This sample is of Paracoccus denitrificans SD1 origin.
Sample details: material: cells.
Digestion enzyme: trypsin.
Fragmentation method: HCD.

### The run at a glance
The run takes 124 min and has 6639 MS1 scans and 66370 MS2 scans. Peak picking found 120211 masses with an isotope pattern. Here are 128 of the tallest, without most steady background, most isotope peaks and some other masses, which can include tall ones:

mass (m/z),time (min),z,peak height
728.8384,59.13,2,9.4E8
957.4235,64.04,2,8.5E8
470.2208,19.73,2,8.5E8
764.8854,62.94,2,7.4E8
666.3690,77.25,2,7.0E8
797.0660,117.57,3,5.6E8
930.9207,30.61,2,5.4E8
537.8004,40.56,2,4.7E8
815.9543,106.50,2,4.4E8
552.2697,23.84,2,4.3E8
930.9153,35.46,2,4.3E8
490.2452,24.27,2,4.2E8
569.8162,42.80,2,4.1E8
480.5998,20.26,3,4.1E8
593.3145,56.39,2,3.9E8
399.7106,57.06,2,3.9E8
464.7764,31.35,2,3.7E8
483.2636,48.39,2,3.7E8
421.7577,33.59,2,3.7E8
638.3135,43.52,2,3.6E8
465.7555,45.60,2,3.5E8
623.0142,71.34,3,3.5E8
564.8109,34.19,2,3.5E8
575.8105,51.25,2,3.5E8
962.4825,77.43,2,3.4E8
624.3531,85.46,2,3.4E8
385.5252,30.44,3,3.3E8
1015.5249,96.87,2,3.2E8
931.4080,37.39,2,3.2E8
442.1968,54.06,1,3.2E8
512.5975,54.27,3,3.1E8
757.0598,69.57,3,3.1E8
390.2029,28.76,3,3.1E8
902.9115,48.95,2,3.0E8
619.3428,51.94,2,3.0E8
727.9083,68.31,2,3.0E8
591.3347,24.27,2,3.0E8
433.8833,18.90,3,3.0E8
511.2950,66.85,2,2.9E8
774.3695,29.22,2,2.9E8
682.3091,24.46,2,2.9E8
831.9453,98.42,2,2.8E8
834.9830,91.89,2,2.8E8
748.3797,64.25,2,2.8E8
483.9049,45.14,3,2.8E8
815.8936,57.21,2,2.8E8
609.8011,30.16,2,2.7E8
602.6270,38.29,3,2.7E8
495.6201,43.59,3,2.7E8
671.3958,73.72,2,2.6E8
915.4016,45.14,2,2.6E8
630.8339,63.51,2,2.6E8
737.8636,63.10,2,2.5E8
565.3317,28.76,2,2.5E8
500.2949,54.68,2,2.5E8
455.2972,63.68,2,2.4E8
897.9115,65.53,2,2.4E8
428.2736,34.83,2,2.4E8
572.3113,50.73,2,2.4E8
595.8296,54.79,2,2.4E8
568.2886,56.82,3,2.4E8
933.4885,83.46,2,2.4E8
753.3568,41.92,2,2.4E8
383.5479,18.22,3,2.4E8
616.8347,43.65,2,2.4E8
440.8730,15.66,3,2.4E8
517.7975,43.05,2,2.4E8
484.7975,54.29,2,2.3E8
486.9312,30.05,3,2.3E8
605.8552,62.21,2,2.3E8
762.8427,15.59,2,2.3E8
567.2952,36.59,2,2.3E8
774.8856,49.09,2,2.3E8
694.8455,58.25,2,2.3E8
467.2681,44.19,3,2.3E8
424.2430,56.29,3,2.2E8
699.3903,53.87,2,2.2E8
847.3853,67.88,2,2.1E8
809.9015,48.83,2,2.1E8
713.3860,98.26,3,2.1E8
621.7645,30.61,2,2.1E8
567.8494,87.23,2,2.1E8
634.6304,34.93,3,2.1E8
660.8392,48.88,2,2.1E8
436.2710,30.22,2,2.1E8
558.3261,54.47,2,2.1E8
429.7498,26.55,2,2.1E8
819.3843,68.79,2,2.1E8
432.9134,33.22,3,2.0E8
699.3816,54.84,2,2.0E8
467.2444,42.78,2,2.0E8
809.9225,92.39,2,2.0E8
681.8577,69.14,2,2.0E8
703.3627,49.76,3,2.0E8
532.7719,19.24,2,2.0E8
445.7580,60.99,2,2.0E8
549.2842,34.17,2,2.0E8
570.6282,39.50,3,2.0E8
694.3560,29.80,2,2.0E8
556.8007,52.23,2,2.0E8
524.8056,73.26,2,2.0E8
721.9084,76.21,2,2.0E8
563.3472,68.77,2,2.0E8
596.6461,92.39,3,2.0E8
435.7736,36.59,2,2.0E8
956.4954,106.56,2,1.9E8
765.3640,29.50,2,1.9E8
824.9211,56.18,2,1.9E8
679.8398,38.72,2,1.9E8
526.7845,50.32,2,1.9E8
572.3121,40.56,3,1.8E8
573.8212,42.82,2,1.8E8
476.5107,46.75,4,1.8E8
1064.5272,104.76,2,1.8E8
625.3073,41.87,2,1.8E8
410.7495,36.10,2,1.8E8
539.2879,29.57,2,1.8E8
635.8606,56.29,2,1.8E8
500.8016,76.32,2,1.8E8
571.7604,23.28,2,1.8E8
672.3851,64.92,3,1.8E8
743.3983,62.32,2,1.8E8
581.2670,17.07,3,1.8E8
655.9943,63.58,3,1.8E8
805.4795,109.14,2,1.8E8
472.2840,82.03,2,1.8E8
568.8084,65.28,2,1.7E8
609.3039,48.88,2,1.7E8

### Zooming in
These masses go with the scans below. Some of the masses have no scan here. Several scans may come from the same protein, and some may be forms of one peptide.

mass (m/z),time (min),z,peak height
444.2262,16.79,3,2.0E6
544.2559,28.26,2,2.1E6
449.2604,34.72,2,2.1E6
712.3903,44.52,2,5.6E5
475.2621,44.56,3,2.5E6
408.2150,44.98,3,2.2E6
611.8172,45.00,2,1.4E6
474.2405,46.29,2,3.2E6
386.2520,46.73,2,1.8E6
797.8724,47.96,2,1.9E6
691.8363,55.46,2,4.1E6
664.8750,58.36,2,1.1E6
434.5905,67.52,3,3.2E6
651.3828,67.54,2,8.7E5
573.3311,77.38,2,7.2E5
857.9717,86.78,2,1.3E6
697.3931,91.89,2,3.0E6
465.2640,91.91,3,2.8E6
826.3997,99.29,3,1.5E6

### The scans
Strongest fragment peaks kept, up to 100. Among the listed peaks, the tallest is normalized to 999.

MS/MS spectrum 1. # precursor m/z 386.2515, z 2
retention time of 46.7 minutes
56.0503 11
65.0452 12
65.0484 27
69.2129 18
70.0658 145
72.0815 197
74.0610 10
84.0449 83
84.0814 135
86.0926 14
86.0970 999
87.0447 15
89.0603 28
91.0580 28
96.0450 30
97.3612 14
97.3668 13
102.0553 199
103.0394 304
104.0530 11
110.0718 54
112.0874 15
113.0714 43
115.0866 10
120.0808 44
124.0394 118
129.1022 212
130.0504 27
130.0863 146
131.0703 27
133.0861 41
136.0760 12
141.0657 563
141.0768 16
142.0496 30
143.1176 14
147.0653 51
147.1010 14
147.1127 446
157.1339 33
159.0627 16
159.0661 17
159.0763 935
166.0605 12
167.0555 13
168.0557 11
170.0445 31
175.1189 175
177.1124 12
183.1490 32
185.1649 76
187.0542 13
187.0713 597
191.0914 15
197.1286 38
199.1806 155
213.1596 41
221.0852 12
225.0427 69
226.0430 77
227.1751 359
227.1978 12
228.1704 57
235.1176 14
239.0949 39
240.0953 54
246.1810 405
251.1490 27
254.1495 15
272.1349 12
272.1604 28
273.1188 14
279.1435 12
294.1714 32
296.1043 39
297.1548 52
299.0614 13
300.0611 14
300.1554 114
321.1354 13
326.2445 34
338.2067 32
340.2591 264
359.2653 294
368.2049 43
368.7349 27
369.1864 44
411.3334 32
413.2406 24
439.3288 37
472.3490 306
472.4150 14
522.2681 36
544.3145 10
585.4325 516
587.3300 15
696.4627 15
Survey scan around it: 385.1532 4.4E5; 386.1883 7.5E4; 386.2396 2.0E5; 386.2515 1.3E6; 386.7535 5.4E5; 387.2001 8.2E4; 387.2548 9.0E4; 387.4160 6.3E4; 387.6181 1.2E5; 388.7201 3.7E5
Sequence: GELLLVK
Reliability: confident
Also possible: -
Source protein: ABC transporter related protein (Pden_2014, A1B3L2)
Labelled peaks: 72.0815: immonium V, 84.0449: immonium E-H2O, 84.0814: immonium K-NH3, 86.0970: immonium L/I, 102.0553: immonium E, 129.1022: y1-H2O, 130.0863: y1-NH3, 147.1127: y1, 159.0763: a2, 185.1649: int(LV-CO), 187.0713: b2, 199.1806: int(LL-CO), 213.1596: int(LV), 227.1751: int(LL), 228.1704: y2-H2O, 246.1810: y2, 272.1604: a3, 300.1554: b3, 326.2445: int(LLV), 340.2591: int(LLL), 359.2653: y3, 413.2406: b4, 439.3288: int(LLLV), 472.3490: y4, 585.4325: y5, 696.4627: y6-H2O

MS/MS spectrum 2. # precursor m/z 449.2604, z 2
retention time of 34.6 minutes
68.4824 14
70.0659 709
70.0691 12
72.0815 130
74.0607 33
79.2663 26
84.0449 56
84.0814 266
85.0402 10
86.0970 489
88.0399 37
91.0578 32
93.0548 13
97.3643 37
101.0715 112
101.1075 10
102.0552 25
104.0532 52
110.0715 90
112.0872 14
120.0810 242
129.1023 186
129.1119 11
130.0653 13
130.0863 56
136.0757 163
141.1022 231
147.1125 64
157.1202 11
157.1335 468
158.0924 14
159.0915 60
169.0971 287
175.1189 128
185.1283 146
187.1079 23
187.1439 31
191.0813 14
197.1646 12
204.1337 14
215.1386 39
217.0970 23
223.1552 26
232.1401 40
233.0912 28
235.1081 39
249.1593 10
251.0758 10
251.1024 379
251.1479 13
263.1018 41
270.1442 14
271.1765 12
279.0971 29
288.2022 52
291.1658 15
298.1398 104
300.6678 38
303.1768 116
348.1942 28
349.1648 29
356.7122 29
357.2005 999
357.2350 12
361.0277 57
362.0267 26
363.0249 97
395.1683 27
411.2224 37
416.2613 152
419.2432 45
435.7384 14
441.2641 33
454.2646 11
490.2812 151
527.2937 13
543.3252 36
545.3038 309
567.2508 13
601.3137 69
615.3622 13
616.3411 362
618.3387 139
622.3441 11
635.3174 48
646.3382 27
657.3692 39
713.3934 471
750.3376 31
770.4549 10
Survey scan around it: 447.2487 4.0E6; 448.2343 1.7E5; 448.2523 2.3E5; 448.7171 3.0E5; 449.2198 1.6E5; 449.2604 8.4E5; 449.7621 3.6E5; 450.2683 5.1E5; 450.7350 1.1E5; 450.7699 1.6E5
Sequence: ALPAELAGR
Reliability: confident
Also possible: -
Source protein: ABC transporter related protein (Pden_2014, A1B3L2)
Labelled peaks: 70.0659: immonium P, 84.0449: immonium E-H2O, 86.0970: immonium L/I, 102.0552: immonium E, 112.0872: immonium R-NH3, 129.1119: immonium R, 141.1022: int(PA-CO), 157.1335: a2, 158.0924: y1-NH3, 169.0971: int(PA), 175.1189: y1, 185.1283: b2, 232.1401: y2, 298.1398: int(PAE), 303.1768: y3, 348.1942: y7-H2O²⁺, 357.2005: y7²⁺, 411.2224: int(LPAE), 416.2613: y4, 527.2937: y5-H2O, 545.3038: y5, 616.3411: y6, 713.3934: y7

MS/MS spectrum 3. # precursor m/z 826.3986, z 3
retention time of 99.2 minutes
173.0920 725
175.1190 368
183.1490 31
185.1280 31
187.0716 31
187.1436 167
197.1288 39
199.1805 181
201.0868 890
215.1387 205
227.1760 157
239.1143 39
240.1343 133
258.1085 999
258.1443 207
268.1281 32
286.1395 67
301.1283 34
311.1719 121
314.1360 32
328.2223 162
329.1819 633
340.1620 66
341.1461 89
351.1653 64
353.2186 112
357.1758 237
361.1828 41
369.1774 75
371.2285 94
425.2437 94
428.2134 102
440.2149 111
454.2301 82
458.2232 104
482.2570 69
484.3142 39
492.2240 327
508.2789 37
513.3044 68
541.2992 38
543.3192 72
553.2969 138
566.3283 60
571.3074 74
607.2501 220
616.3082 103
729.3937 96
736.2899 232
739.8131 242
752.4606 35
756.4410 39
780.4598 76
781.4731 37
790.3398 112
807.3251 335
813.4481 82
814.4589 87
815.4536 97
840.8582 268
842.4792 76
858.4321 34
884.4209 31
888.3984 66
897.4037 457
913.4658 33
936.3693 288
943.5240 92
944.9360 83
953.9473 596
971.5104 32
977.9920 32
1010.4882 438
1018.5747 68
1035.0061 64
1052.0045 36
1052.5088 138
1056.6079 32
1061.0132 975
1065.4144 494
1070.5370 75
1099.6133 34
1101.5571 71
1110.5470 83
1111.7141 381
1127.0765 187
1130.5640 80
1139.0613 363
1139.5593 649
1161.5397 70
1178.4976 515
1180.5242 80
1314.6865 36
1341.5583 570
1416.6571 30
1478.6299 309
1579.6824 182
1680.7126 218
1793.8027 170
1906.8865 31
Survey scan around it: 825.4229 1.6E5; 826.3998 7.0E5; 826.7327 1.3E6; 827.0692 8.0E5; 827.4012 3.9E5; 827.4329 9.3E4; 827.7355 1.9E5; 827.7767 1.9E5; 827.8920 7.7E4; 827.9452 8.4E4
Sequence: AEGVTIILTTHYLEEAEDMADR
Reliability: confident
Also possible: -
Source protein: ABC transporter related protein (Pden_2014, A1B3L2)
Labelled peaks: 173.0920: a2, 175.1190: y1, 187.0716: int(EG), 187.1436: int(TI-CO), 197.1288: int(TI-H2O), 199.1805: int(II-CO), 201.0868: b2, 215.1387: int(TI), 227.1760: int(II), 239.1143: int(TH), 240.1343: int(GVT-H2O), 258.1085: b3, 258.1443: int(GVT), 268.1281: int(EGV-H2O), 286.1395: int(EGV), 301.1283: int(HY), 328.2223: int(TII), 329.1819: a4, 340.1620: int(TTH), 357.1758: b4, 361.1828: y3, 371.2285: int(GVTI), 440.2149: b5-H2O, 458.2232: b5, 492.2240: y4, 553.2969: b6-H2O, 571.3074: b6, 607.2501: y5, 736.2899: y6, 739.8131: y12²⁺, 790.3398: y13²⁺, 807.3251: y7, 840.8582: y14²⁺, 888.3984: y15-H2O²⁺, 897.4037: y15²⁺, 936.3693: y8, 944.9360: y16-H2O²⁺, 953.9473: y16²⁺, 1010.4882: y17²⁺, 1052.0045: y18-H2O²⁺, 1052.5088: y18-NH3²⁺, 1061.0132: y18²⁺, 1065.4144: y9, 1110.5470: y19²⁺, 1139.0613: y20²⁺, 1139.5593: y20²⁺ isotope, 1178.4976: y10, 1341.5583: y11, 1478.6299: y12, 1579.6824: y13, 1680.7126: y14, 1793.8027: y15, 1906.8865: y16

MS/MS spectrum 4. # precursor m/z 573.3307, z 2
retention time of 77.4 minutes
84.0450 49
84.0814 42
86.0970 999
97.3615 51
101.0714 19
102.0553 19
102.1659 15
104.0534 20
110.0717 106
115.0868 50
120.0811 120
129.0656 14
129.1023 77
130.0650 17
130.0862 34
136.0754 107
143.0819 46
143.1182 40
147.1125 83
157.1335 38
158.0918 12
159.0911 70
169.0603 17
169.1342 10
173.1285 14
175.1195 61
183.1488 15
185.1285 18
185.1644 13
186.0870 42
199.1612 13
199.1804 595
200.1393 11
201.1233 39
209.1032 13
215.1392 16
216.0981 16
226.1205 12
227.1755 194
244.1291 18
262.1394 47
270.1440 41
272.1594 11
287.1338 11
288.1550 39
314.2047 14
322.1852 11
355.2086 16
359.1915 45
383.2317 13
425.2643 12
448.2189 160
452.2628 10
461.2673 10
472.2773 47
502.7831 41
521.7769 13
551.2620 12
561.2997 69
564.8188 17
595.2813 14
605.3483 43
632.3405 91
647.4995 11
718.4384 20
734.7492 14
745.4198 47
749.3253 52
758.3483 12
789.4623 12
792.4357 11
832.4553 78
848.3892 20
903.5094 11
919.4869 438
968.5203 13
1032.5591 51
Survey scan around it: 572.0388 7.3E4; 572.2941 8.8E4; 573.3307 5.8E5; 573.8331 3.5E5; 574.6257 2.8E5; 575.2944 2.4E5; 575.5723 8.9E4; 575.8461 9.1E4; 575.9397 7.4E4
Sequence: LLSSLALWDK
Reliability: confident
Also possible: -
Source protein: ABC transporter related protein (Pden_2014, A1B3L2)
Labelled peaks: 84.0814: immonium K-NH3, 86.0970: immonium L/I, 129.1023: y1-H2O, 130.0862: y1-NH3, 147.1125: y1, 157.1335: int(LA-CO), 159.0911: immonium W, 173.1285: int(LS-CO), 185.1285: int(LA), 199.1804: a2, 201.1233: int(LS), 227.1755: b2, 244.1291: y2-H2O, 262.1394: y2, 270.1440: int(LSS-H2O), 272.1594: int(SLA), 288.1550: int(LSS), 314.2047: b3, 359.1915: int(SSLA), 383.2317: b4-H2O, 448.2189: y3, 561.2997: y4, 564.8188: parent-NH3²⁺, 632.3405: y5, 745.4198: y6, 832.4553: y7, 919.4869: y8, 1032.5591: y9

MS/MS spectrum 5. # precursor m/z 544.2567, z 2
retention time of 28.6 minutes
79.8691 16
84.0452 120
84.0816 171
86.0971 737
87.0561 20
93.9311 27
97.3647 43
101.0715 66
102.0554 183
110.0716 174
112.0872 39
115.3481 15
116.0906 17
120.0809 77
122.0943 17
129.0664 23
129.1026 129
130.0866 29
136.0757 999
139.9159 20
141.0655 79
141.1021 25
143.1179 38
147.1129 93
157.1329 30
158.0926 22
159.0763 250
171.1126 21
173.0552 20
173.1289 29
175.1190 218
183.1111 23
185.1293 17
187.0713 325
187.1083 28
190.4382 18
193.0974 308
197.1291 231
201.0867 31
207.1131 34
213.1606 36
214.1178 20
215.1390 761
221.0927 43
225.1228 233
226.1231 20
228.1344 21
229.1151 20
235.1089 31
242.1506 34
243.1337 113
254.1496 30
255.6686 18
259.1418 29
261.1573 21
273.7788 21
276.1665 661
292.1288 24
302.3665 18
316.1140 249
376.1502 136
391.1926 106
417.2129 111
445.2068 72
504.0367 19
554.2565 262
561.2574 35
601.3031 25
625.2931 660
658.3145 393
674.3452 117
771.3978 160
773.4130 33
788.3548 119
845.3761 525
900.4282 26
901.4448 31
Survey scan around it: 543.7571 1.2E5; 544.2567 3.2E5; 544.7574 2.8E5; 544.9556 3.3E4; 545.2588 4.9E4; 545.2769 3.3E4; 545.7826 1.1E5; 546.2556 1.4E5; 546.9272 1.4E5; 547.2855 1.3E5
Sequence: ELGYAYDTR
Reliability: confident
Also possible: -
Source protein: ABC transporter related protein (Pden_2014, A1B3L2)
Labelled peaks: 84.0452: immonium E-H2O, 86.0971: immonium L/I, 102.0554: a1, 112.0872: immonium R-NH3, 136.0757: immonium Y, 143.1179: int(LG-CO), 158.0926: y1-NH3, 171.1126: int(LG), 175.1190: y1, 193.0974: int(GY-CO), 207.1131: int(YA-CO), 215.1390: a2, 221.0927: int(GY), 225.1228: b2-H2O, 235.1089: int(YA), 243.1337: b2, 259.1418: y2-NH3, 276.1665: y2, 292.1288: int(GYA), 391.1926: y3, 445.2068: b4-H2O, 554.2565: y4, 625.2931: y5, 788.3548: y6, 845.3761: y7

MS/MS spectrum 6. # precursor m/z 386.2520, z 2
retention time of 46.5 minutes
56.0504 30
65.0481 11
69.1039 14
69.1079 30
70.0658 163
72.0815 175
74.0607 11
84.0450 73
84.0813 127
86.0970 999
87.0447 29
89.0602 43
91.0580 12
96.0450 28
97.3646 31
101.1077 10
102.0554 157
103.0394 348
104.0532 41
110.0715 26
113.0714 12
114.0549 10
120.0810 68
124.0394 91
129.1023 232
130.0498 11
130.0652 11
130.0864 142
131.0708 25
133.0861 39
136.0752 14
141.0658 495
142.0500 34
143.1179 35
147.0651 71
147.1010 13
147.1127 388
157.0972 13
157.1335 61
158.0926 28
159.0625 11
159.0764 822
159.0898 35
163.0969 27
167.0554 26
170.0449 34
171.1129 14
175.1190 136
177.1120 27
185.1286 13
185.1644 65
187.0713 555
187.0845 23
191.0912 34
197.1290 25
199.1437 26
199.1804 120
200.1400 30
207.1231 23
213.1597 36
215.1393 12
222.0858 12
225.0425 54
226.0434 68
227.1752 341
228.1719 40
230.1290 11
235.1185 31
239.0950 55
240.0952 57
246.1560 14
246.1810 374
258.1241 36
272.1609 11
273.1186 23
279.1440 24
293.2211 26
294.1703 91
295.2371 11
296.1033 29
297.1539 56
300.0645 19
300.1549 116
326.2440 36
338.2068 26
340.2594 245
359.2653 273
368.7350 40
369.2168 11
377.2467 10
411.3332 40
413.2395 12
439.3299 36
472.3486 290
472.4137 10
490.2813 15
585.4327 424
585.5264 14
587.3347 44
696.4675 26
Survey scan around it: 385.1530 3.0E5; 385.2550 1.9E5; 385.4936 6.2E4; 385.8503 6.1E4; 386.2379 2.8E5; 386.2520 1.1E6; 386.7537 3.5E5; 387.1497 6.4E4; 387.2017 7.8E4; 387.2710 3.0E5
The same precursor as scan 1 and at about the same time. Recurring here: that scan's b2, b3, b4, y1, y2, y3, y4 and y5.
Sequence: GELLLVK
Reliability: confident
Also possible: -
Source protein: ABC transporter related protein (Pden_2014, A1B3L2)
Labelled peaks: 72.0815: immonium V, 84.0450: immonium E-H2O, 84.0813: immonium K-NH3, 86.0970: immonium L/I, 101.1077: immonium K, 102.0554: immonium E, 129.1023: y1-H2O, 130.0864: y1-NH3, 147.1127: y1, 159.0764: a2, 185.1644: int(LV-CO), 187.0713: b2, 199.1804: int(LL-CO), 213.1597: int(LV), 227.1752: int(LL), 228.1719: y2-H2O, 246.1810: y2, 272.1609: a3, 293.2211: y5²⁺, 300.1549: b3, 326.2440: int(LLV), 340.2594: int(LLL), 359.2653: y3, 377.2467: parent-H2O²⁺, 413.2395: b4, 439.3299: int(LLLV), 472.3486: y4, 585.4327: y5, 696.4675: y6-H2O

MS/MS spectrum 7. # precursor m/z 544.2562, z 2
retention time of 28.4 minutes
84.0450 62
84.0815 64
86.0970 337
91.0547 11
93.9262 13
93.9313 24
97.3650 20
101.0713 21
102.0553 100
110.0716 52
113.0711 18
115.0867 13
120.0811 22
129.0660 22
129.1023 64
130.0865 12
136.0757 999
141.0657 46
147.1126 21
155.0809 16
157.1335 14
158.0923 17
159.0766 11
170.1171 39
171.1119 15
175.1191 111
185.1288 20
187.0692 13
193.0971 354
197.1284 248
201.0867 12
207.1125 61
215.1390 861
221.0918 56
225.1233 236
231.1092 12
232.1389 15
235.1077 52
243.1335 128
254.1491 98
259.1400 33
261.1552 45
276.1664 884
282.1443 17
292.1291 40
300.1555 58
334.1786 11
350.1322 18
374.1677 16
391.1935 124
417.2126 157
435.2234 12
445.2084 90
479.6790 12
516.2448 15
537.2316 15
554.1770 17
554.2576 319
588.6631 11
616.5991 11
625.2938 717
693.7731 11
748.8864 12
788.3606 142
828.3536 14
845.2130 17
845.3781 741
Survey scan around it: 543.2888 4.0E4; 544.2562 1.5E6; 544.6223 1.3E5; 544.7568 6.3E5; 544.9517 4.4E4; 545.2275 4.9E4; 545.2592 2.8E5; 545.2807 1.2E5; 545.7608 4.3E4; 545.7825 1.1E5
The same precursor as scan 5 and at about the same time. Recurring here: scan 5's b2, y1, y2, y3, y4, y5, y6 and y7.
Sequence: ELGYAYDTR
Reliability: confident
Also possible: -
Source protein: ABC transporter related protein (Pden_2014, A1B3L2)
Labelled peaks: 84.0450: immonium E-H2O, 86.0970: immonium L/I, 102.0553: a1, 136.0757: immonium Y, 158.0923: y1-NH3, 171.1119: int(LG), 175.1191: y1, 193.0971: int(GY-CO), 207.1125: int(YA-CO), 215.1390: a2, 221.0918: int(GY), 225.1233: b2-H2O, 235.1077: int(YA), 243.1335: b2, 259.1400: y2-NH3, 276.1664: y2, 282.1443: b3-H2O, 292.1291: int(GYA), 300.1555: b3, 334.1786: int(LGY), 350.1322: int(AYD), 374.1677: y3-NH3, 391.1935: y3, 445.2084: b4-H2O, 516.2448: b5-H2O, 537.2316: y4-NH3, 554.2576: y4, 625.2938: y5, 788.3606: y6, 828.3536: y7-NH3, 845.3781: y7

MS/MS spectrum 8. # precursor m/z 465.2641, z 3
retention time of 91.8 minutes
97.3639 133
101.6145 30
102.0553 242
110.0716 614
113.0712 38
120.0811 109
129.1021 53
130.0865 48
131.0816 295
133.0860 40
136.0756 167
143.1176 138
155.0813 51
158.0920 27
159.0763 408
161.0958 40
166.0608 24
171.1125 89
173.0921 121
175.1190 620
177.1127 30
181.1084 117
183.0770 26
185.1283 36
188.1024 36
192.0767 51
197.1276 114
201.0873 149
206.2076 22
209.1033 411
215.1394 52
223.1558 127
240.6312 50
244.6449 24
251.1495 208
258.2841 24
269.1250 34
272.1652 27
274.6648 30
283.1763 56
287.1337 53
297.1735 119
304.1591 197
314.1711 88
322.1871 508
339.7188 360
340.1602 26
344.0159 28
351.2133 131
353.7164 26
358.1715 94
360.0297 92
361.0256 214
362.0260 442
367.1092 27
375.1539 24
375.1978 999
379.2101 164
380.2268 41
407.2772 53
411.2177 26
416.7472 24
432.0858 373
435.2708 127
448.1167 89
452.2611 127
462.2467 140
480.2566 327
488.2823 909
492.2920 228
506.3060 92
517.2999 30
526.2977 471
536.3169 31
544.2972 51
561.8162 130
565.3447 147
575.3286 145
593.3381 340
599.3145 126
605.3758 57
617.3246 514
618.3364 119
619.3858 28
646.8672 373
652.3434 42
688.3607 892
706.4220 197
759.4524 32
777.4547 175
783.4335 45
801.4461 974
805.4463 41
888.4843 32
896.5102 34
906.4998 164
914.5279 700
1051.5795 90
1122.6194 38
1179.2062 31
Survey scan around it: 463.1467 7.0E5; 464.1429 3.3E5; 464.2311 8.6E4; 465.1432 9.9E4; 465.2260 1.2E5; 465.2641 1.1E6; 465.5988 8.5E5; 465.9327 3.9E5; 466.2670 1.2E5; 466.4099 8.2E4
Sequence: TGIAHLLAELAER
Reliability: confident
Also possible: -
Source protein: ABC transporter related protein (Pden_2014, A1B3L2)
Labelled peaks: 102.0553: immonium E, 110.0716: immonium H, 131.0816: a2, 143.1176: int(GI-CO), 158.0920: y1-NH3, 159.0763: b2, 171.1125: int(GI), 173.0921: int(AE-CO), 175.1190: y1, 181.1084: int(AH-CO), 183.0770: int(AE-H2O), 185.1283: int(IA), 188.1024: y3²⁺, 201.0873: int(AE), 209.1033: int(AH), 223.1558: int(HL-CO), 240.6312: b5²⁺, 244.6449: y4²⁺, 251.1495: int(HL), 287.1337: y2-NH3, 297.1735: b6²⁺, 304.1591: y2, 314.1711: int(LAE), 322.1871: int(IAH), 353.7164: b7²⁺, 358.1715: y3-NH3, 375.1978: y3, 379.2101: int(GIAH), 380.2268: b8-H2O²⁺, 435.2708: int(IAHL), 452.2611: a5, 462.2467: b5-H2O, 480.2566: b5, 488.2823: y4, 526.2977: y9²⁺, 561.8162: y10²⁺, 565.3447: a6, 575.3286: b6-H2O, 593.3381: b6, 599.3145: y5-H2O, 617.3246: y5, 646.8672: y12²⁺, 688.3607: y6, 706.4220: b7, 759.4524: b8-H2O, 777.4547: b8, 783.4335: y7-H2O, 801.4461: y7, 888.4843: b9-H2O, 896.5102: y8-H2O, 906.4998: b9, 914.5279: y8, 1051.5795: y9, 1122.6194: y10

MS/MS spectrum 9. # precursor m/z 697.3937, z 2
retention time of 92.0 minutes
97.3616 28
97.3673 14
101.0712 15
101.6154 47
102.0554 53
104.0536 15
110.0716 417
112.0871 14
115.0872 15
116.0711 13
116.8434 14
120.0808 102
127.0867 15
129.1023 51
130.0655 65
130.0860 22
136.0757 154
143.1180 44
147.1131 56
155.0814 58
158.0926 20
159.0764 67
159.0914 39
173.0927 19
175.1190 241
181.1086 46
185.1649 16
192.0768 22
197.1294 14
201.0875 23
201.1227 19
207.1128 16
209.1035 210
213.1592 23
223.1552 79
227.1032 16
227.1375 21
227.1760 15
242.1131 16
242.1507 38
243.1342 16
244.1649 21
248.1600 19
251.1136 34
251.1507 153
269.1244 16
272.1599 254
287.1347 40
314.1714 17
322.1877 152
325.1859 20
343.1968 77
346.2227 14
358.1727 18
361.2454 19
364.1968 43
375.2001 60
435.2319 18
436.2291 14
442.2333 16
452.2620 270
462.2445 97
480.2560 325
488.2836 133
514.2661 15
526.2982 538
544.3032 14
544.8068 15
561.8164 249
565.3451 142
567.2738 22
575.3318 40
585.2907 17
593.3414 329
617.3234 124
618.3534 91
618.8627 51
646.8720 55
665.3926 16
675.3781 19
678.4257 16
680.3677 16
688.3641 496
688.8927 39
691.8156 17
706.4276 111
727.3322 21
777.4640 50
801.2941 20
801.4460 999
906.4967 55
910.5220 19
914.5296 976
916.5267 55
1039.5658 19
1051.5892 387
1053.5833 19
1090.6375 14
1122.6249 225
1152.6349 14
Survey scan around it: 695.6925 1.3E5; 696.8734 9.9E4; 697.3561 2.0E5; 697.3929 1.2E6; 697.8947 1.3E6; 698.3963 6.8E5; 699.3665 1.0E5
The same neutral mass as scan 8, at another charge and at about the same time. The peaks in common include that scan's y6, y7, y8, y9, y9²⁺, y10, y10²⁺ and y12²⁺.
Sequence: TGIAHLLAELAER
Reliability: confident
Also possible: -
Source protein: ABC transporter related protein (Pden_2014, A1B3L2)
Labelled peaks: 102.0554: immonium E, 110.0716: immonium H, 112.0871: immonium R-NH3, 158.0926: y1-NH3, 159.0764: b2, 173.0927: int(AE-CO), 175.1190: y1, 181.1086: int(AH-CO), 201.0875: int(AE), 209.1035: int(AH), 223.1552: int(HL-CO), 227.1760: int(LL), 242.1507: int(GIA), 243.1342: int(EL), 244.1649: a3, 251.1507: int(HL), 272.1599: b3, 287.1347: y2-NH3, 314.1714: int(LAE), 322.1877: int(IAH), 325.1859: b4-H2O, 343.1968: b4, 358.1727: y3-NH3, 375.2001: y3, 452.2620: a5, 462.2445: b5-H2O, 480.2560: b5, 488.2836: y4, 526.2982: y9²⁺, 561.8164: y10²⁺, 565.3451: a6, 575.3318: b6-H2O, 593.3414: b6, 617.3234: y5, 618.3534: y11²⁺, 646.8720: y12²⁺, 678.4257: a7, 688.3641: y6, 706.4276: b7, 777.4640: b8, 801.4460: y7, 906.4967: b9, 914.5296: y8, 1051.5892: y9, 1090.6375: b11, 1122.6249: y10

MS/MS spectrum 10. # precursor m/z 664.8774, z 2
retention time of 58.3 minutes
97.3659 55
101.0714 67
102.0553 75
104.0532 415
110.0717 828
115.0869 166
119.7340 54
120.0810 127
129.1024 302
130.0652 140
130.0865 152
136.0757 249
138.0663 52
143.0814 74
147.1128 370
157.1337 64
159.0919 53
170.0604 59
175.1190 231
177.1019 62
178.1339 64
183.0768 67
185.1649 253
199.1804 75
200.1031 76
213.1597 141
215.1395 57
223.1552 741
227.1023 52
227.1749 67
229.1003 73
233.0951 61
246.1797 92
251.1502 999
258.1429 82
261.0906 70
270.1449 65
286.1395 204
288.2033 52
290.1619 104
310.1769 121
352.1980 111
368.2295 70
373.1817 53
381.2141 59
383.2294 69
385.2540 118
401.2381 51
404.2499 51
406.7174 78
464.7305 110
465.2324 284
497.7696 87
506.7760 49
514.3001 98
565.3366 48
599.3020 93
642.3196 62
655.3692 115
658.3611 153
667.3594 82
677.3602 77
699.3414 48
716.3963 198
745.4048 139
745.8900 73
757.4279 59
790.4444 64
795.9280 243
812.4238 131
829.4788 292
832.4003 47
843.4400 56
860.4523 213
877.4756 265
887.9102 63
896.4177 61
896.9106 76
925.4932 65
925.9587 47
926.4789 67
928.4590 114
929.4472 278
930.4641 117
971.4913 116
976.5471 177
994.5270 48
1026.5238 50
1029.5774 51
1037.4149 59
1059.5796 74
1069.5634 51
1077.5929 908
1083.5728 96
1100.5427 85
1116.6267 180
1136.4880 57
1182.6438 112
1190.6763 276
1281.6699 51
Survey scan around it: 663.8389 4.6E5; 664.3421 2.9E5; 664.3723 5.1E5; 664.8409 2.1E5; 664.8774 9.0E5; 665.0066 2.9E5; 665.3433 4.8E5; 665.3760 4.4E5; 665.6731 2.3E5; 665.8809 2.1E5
Sequence: HLTVSLYEPLR selected as M+1
Reliability: fairly confident
Also possible: -
Source protein: ABC transporter related protein (Pden_2014, A1B3L2)
Labelled peaks: 102.0553: immonium E, 110.0717: immonium H, 136.0757: immonium Y, 175.1190: y1, 215.1395: int(LT), 223.1552: a2, 227.1023: int(EP), 251.1502: b2, 288.2033: y2, 352.1980: b3, 368.2295: y3-NH3, 385.2540: y3, 401.2381: int(LTVS), 514.3001: y4, 655.3692: parent-H2O²⁺, 677.3602: y5, 790.4444: y6, 860.4523: y7-NH3, 877.4756: y7, 976.5471: y8, 1059.5796: y9-H2O, 1077.5929: y9, 1190.6763: y10

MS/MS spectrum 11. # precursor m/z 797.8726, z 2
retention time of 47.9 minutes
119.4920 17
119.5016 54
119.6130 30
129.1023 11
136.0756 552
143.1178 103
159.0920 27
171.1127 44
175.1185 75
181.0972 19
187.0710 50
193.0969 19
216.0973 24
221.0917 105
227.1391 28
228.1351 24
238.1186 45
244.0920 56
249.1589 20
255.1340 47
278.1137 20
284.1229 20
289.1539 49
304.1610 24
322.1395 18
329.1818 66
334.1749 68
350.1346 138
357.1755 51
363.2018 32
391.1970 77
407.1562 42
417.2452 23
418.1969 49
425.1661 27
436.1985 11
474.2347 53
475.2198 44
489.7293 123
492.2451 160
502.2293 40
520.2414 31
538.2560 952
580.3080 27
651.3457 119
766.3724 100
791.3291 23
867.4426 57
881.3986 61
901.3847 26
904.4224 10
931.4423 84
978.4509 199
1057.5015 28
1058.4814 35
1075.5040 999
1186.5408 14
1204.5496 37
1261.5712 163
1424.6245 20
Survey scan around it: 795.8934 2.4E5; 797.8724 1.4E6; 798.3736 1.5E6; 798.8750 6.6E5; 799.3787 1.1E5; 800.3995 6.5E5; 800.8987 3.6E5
Sequence: GLYGEPPDDAYIER
Reliability: confident
Also possible: -
Source protein: ABC transporter related protein (Pden_2014, A1B3L2)
Labelled peaks: 136.0756: immonium Y, 143.1178: a2, 171.1127: b2, 175.1185: y1, 187.0710: int(GE), 193.0969: int(YG-CO), 221.0917: int(YG), 284.1229: int(GEP), 304.1610: y2, 334.1749: b3, 350.1346: int(YGE), 363.2018: a4, 391.1970: b4, 417.2452: y3, 425.1661: int(PPDD), 489.7293: y8²⁺, 492.2451: a5, 502.2293: b5-H2O, 520.2414: b5, 538.2560: y9²⁺, 580.3080: y4, 651.3457: y5, 766.3724: y6, 881.3986: y7, 978.4509: y8, 1057.5015: y9-H2O, 1058.4814: y9-NH3, 1075.5040: y9, 1186.5408: y10-H2O, 1204.5496: y10, 1261.5712: y11, 1424.6245: y12

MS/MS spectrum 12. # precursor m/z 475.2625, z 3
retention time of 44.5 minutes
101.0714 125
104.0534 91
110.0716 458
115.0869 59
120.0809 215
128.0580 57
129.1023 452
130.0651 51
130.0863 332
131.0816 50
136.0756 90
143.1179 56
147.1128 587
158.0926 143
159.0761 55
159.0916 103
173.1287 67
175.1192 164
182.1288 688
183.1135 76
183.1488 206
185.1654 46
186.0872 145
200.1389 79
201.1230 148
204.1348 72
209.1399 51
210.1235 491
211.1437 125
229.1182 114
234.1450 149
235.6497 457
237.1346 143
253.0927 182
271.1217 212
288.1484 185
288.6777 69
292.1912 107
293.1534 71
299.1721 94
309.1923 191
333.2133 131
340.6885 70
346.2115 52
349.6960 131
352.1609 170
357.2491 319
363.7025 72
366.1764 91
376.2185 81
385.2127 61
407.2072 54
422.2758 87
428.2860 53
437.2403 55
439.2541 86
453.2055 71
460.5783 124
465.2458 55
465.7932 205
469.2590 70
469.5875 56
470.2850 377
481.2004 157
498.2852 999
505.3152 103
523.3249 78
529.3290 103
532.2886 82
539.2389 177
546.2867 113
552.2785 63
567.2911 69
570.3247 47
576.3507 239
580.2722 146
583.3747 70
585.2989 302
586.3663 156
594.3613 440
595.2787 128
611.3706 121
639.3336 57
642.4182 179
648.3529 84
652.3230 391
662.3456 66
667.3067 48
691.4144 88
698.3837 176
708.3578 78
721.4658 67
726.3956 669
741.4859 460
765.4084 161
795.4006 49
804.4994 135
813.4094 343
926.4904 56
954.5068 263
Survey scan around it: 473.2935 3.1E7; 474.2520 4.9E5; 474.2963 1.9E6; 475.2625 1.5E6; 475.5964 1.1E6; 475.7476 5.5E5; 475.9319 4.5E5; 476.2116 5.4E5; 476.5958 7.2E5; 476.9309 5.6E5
Sequence: MRPIIDIDHVSK
Reliability: confident
Also possible: -
Source protein: ABC transporter related protein (Pden_2014, A1B3L2)
Labelled peaks: 104.0534: immonium M, 110.0716: immonium H, 129.1023: y1-H2O, 130.0863: y1-NH3, 147.1128: y1, 234.1450: y2, 271.1217: b2-NH3, 288.1484: b2, 293.1534: y5²⁺, 333.2133: y3, 340.6885: y6-H2O²⁺, 349.6960: y6²⁺, 352.1609: int(DHV), 363.7025: b6²⁺, 366.1764: int(IDH), 407.2072: y7²⁺, 439.2541: int(PIID), 465.2458: int(IDHV), 469.2590: parent-H2O³⁺, 469.5875: parent-NH3³⁺, 481.2004: int(DIDH), 498.2852: b4, 546.2867: b9²⁺, 567.2911: y5-H2O, 583.3747: a5, 585.2989: y5, 611.3706: b5, 639.3336: b11²⁺, 698.3837: y6, 726.3956: b6, 795.4006: y7-H2O, 813.4094: y7, 926.4904: y8, 954.5068: b8

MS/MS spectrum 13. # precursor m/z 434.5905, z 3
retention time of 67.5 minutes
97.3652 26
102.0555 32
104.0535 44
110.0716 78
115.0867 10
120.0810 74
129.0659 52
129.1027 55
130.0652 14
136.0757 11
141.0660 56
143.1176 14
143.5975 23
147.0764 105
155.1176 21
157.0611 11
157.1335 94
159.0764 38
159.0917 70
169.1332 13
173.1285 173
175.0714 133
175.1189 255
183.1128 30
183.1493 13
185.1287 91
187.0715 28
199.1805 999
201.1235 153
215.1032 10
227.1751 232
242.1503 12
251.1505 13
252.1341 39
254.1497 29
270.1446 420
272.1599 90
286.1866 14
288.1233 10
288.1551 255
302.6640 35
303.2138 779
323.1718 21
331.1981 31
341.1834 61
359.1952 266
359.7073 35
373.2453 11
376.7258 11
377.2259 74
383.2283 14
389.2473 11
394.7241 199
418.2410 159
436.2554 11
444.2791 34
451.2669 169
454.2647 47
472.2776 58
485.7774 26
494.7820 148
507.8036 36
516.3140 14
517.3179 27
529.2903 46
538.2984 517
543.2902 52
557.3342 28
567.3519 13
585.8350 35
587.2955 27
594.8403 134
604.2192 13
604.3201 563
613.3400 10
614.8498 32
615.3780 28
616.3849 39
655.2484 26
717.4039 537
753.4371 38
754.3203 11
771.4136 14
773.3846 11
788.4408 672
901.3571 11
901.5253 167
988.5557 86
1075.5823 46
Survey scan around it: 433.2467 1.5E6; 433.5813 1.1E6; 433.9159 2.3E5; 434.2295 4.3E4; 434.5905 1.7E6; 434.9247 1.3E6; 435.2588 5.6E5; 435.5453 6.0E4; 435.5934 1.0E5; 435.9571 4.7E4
Compared with scan 4, this peptide measures about 156.10 Da heavier. Shared peaks include that scan's b2. Moved by the same mass: scan 4's y1 to 303.2138 (y2 here), y2 to 418.2410 (y3 here), y3 to 604.3201 (y4 here), y4 to 717.4039 (y5 here), y5 to 788.4408 (y6 here).
Sequence: LLSSLALWDKR
Reliability: confident
Also possible: -
Source protein: ABC transporter related protein (Pden_2014, A1B3L2)
Labelled peaks: 143.5975: y2-NH3²⁺, 147.0764: int(SS-CO), 157.0611: int(SS-H2O), 157.1335: int(LA-CO), 159.0917: immonium W, 173.1285: int(LS-CO), 175.0714: int(SS), 175.1189: y1, 183.1128: int(LS-H2O), 185.1287: int(LA), 199.1805: a2, 201.1235: int(LS), 227.1751: b2, 254.1497: int(SLA-H2O), 270.1446: int(LSS-H2O), 272.1599: int(SLA), 286.1866: y2-NH3, 288.1551: int(LSS), 302.6640: y4²⁺, 303.2138: y2, 359.1952: int(SSLA), 383.2283: b4-H2O, 394.7241: y6²⁺, 418.2410: y3, 451.2669: y7²⁺, 485.7774: y8-H2O²⁺, 494.7820: y8²⁺, 529.2903: y9-H2O²⁺, 538.2984: y9²⁺, 543.2902: int(LWDK), 567.3519: b6-H2O, 585.8350: y10-H2O²⁺, 587.2955: y4-NH3, 594.8403: y10²⁺, 604.3201: y4, 717.4039: y5, 771.4136: y6-NH3, 788.4408: y6, 901.5253: y7, 988.5557: y8, 1075.5823: y9

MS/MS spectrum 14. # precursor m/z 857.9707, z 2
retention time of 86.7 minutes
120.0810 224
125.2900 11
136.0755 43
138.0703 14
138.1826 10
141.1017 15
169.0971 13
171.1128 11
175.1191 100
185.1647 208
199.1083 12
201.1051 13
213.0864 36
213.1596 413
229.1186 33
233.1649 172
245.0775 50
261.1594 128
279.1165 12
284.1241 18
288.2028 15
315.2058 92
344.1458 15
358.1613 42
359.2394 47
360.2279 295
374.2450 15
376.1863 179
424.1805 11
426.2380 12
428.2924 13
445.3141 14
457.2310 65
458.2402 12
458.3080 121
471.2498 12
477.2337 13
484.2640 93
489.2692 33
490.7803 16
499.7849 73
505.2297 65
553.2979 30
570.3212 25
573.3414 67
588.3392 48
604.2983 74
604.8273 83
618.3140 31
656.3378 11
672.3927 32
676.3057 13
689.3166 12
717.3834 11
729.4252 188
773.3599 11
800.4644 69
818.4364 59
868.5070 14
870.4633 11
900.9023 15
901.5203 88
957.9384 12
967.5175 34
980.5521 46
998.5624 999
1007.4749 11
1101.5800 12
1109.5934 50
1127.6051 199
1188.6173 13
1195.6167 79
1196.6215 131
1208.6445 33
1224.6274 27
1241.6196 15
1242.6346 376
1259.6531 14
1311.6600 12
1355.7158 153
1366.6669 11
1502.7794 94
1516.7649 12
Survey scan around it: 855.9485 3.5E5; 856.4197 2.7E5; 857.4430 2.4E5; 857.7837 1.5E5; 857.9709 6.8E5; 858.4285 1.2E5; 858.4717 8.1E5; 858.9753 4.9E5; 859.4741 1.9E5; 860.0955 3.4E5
Sequence: VLFLDEPTAGVDVALR
Reliability: confident
Also possible: -
Source protein: ABC transporter related protein (Pden_2014, A1B3L2)
Labelled peaks: 120.0810: immonium F, 171.1128: int(VA), 175.1191: y1, 185.1647: a2, 199.1083: int(PT), 213.1596: b2, 229.1186: int(LD), 233.1649: int(LF-CO), 245.0775: int(DE), 261.1594: int(LF), 288.2028: y2, 358.1613: int(LDE), 359.2394: y3, 360.2279: b3, 374.2450: int(LFL), 376.1863: int(FLD), 426.2380: int(PTAGV), 458.3080: y4, 489.2692: int(LFLD), 490.7803: y10-H2O²⁺, 499.7849: y10²⁺, 505.2297: int(FLDE), 588.3392: b5, 717.3834: b6, 729.4252: y7, 800.4644: y8, 980.5521: y10-H2O, 998.5624: y10, 1109.5934: y11-H2O, 1127.6051: y11, 1224.6274: y12-H2O, 1242.6346: y12, 1355.7158: y13, 1502.7794: y14

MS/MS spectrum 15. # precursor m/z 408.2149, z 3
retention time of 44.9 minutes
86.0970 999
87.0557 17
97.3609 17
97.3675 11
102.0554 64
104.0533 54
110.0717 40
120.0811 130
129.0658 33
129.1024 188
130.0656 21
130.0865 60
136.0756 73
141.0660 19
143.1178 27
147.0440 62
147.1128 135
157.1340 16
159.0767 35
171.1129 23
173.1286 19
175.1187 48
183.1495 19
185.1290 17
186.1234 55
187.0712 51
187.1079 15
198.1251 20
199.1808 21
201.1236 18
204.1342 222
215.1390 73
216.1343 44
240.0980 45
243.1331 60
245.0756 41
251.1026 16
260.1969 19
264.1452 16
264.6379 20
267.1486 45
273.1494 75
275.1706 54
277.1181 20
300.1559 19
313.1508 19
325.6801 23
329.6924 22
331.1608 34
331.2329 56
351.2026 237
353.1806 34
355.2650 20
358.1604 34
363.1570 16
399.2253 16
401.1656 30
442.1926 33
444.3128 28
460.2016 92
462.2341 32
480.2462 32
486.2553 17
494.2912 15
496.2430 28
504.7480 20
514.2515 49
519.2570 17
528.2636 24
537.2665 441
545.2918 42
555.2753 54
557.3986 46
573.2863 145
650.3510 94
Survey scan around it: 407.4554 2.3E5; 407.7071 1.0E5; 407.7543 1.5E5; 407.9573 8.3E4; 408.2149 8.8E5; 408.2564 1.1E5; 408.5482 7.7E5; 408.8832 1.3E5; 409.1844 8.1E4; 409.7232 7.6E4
Sequence: SKDELLGEFGK
Reliability: confident
Also possible: -
Source protein: ABC transporter related protein (Pden_2014, A1B3L2)
Labelled peaks: 86.0970: immonium L/I, 102.0554: immonium E, 120.0811: immonium F, 129.1024: y1-H2O, 130.0865: y1-NH3, 143.1178: int(LG-CO), 147.1128: y1, 159.0767: int(GE-CO), 171.1129: int(LG), 186.1234: y2-H2O, 187.0712: int(GE), 187.1079: y2-NH3, 198.1251: b2-H2O, 204.1342: y2, 215.1390: int(EL-CO), 216.1343: b2, 243.1331: int(EL), 245.0756: int(DE), 277.1181: int(EF), 300.1559: int(LGE), 313.1508: b3-H2O, 325.6801: y6²⁺, 331.1608: b3, 351.2026: y3, 358.1604: int(DEL), 442.1926: b4-H2O, 460.2016: b4, 462.2341: y4-H2O, 480.2462: y4, 486.2553: int(KDEL), 519.2570: y5-H2O, 537.2665: y5, 545.2918: a5, 555.2753: b5-H2O, 573.2863: b5, 650.3510: y6

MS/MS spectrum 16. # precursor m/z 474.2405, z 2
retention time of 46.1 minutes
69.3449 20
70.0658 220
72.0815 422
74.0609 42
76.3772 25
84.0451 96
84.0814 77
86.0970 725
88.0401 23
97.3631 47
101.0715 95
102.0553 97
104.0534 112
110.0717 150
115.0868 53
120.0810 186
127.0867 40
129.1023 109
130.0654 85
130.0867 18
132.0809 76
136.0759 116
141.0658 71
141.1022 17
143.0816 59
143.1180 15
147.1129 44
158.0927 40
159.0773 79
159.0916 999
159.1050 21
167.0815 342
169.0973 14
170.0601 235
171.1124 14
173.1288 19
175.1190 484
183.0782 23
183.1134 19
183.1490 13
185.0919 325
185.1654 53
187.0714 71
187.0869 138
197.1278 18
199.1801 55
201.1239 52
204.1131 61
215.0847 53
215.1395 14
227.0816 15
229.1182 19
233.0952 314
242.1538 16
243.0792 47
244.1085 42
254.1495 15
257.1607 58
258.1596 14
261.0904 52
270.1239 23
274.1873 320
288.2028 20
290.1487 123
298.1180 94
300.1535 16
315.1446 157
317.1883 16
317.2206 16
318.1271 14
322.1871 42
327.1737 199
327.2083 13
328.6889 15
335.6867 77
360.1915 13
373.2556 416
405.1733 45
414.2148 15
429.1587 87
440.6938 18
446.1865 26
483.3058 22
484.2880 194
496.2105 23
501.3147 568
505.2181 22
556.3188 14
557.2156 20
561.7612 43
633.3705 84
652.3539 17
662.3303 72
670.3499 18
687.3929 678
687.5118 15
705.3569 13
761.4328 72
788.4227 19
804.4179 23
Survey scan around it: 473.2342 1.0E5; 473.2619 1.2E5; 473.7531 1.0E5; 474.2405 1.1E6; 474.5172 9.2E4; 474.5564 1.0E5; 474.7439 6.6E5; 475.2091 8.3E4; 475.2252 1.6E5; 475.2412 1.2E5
Sequence: EMWQVVR
Reliability: confident
Also possible: -
Source protein: ABC transporter related protein (Pden_2014, A1B3L2)
Labelled peaks: 72.0815: immonium V, 84.0451: immonium E-H2O, 101.0715: immonium Q, 102.0553: a1, 104.0534: immonium M, 158.0927: y1-NH3, 159.0916: immonium W, 175.1190: y1, 233.0952: a2, 243.0792: b2-H2O, 257.1607: y2-NH3, 261.0904: b2, 274.1873: y2, 315.1446: int(WQ), 318.1271: int(MW), 335.6867: y5-NH3²⁺, 373.2556: y3, 414.2148: int(WQV), 429.1587: b3-H2O, 446.1865: int(MWQ), 483.3058: y4-H2O, 484.2880: y4-NH3, 501.3147: y4, 557.2156: b4-H2O, 687.3929: y5

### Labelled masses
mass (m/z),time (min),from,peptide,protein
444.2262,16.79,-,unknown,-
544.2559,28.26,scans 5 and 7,ELGYAYDTR,ABC transporter related protein (A1B3L2)
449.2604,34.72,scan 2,ALPAELAGR,ABC transporter related protein (A1B3L2)
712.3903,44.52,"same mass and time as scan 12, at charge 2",MRPIIDIDHVSK,ABC transporter related protein (A1B3L2)
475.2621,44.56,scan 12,MRPIIDIDHVSK,ABC transporter related protein (A1B3L2)
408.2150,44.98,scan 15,SKDELLGEFGK,ABC transporter related protein (A1B3L2)
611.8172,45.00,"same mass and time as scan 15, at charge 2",SKDELLGEFGK,ABC transporter related protein (A1B3L2)
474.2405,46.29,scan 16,EMWQVVR,ABC transporter related protein (A1B3L2)
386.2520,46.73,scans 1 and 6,GELLLVK,ABC transporter related protein (A1B3L2)
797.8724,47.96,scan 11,GLYGEPPDDAYIER,ABC transporter related protein (A1B3L2)
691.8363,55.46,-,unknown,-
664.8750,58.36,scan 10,HLTVSLYEPLR selected as M+1,ABC transporter related protein (A1B3L2)
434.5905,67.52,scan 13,LLSSLALWDKR,ABC transporter related protein (A1B3L2)
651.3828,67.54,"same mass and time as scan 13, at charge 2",LLSSLALWDKR,ABC transporter related protein (A1B3L2)
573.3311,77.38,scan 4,LLSSLALWDK,ABC transporter related protein (A1B3L2)
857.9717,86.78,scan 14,VLFLDEPTAGVDVALR,ABC transporter related protein (A1B3L2)
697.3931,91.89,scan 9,TGIAHLLAELAER,ABC transporter related protein (A1B3L2)
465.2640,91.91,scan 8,TGIAHLLAELAER,ABC transporter related protein (A1B3L2)
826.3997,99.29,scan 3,AEGVTIILTTHYLEEAEDMADR,ABC transporter related protein (A1B3L2)

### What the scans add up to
- Scans 1, 2, 3, 4, 5, 6, 7, 8, 9, 10, 11, 12, 13, 14, 15 and 16: 13 peptides of ABC transporter related protein (Pden_2014, A1B3L2). These scans cover residues 1-12, 104-128, 155-170, 172-178, 182-203, 210-227, 229-248, 258-266 and 270-282 of its 309 residues.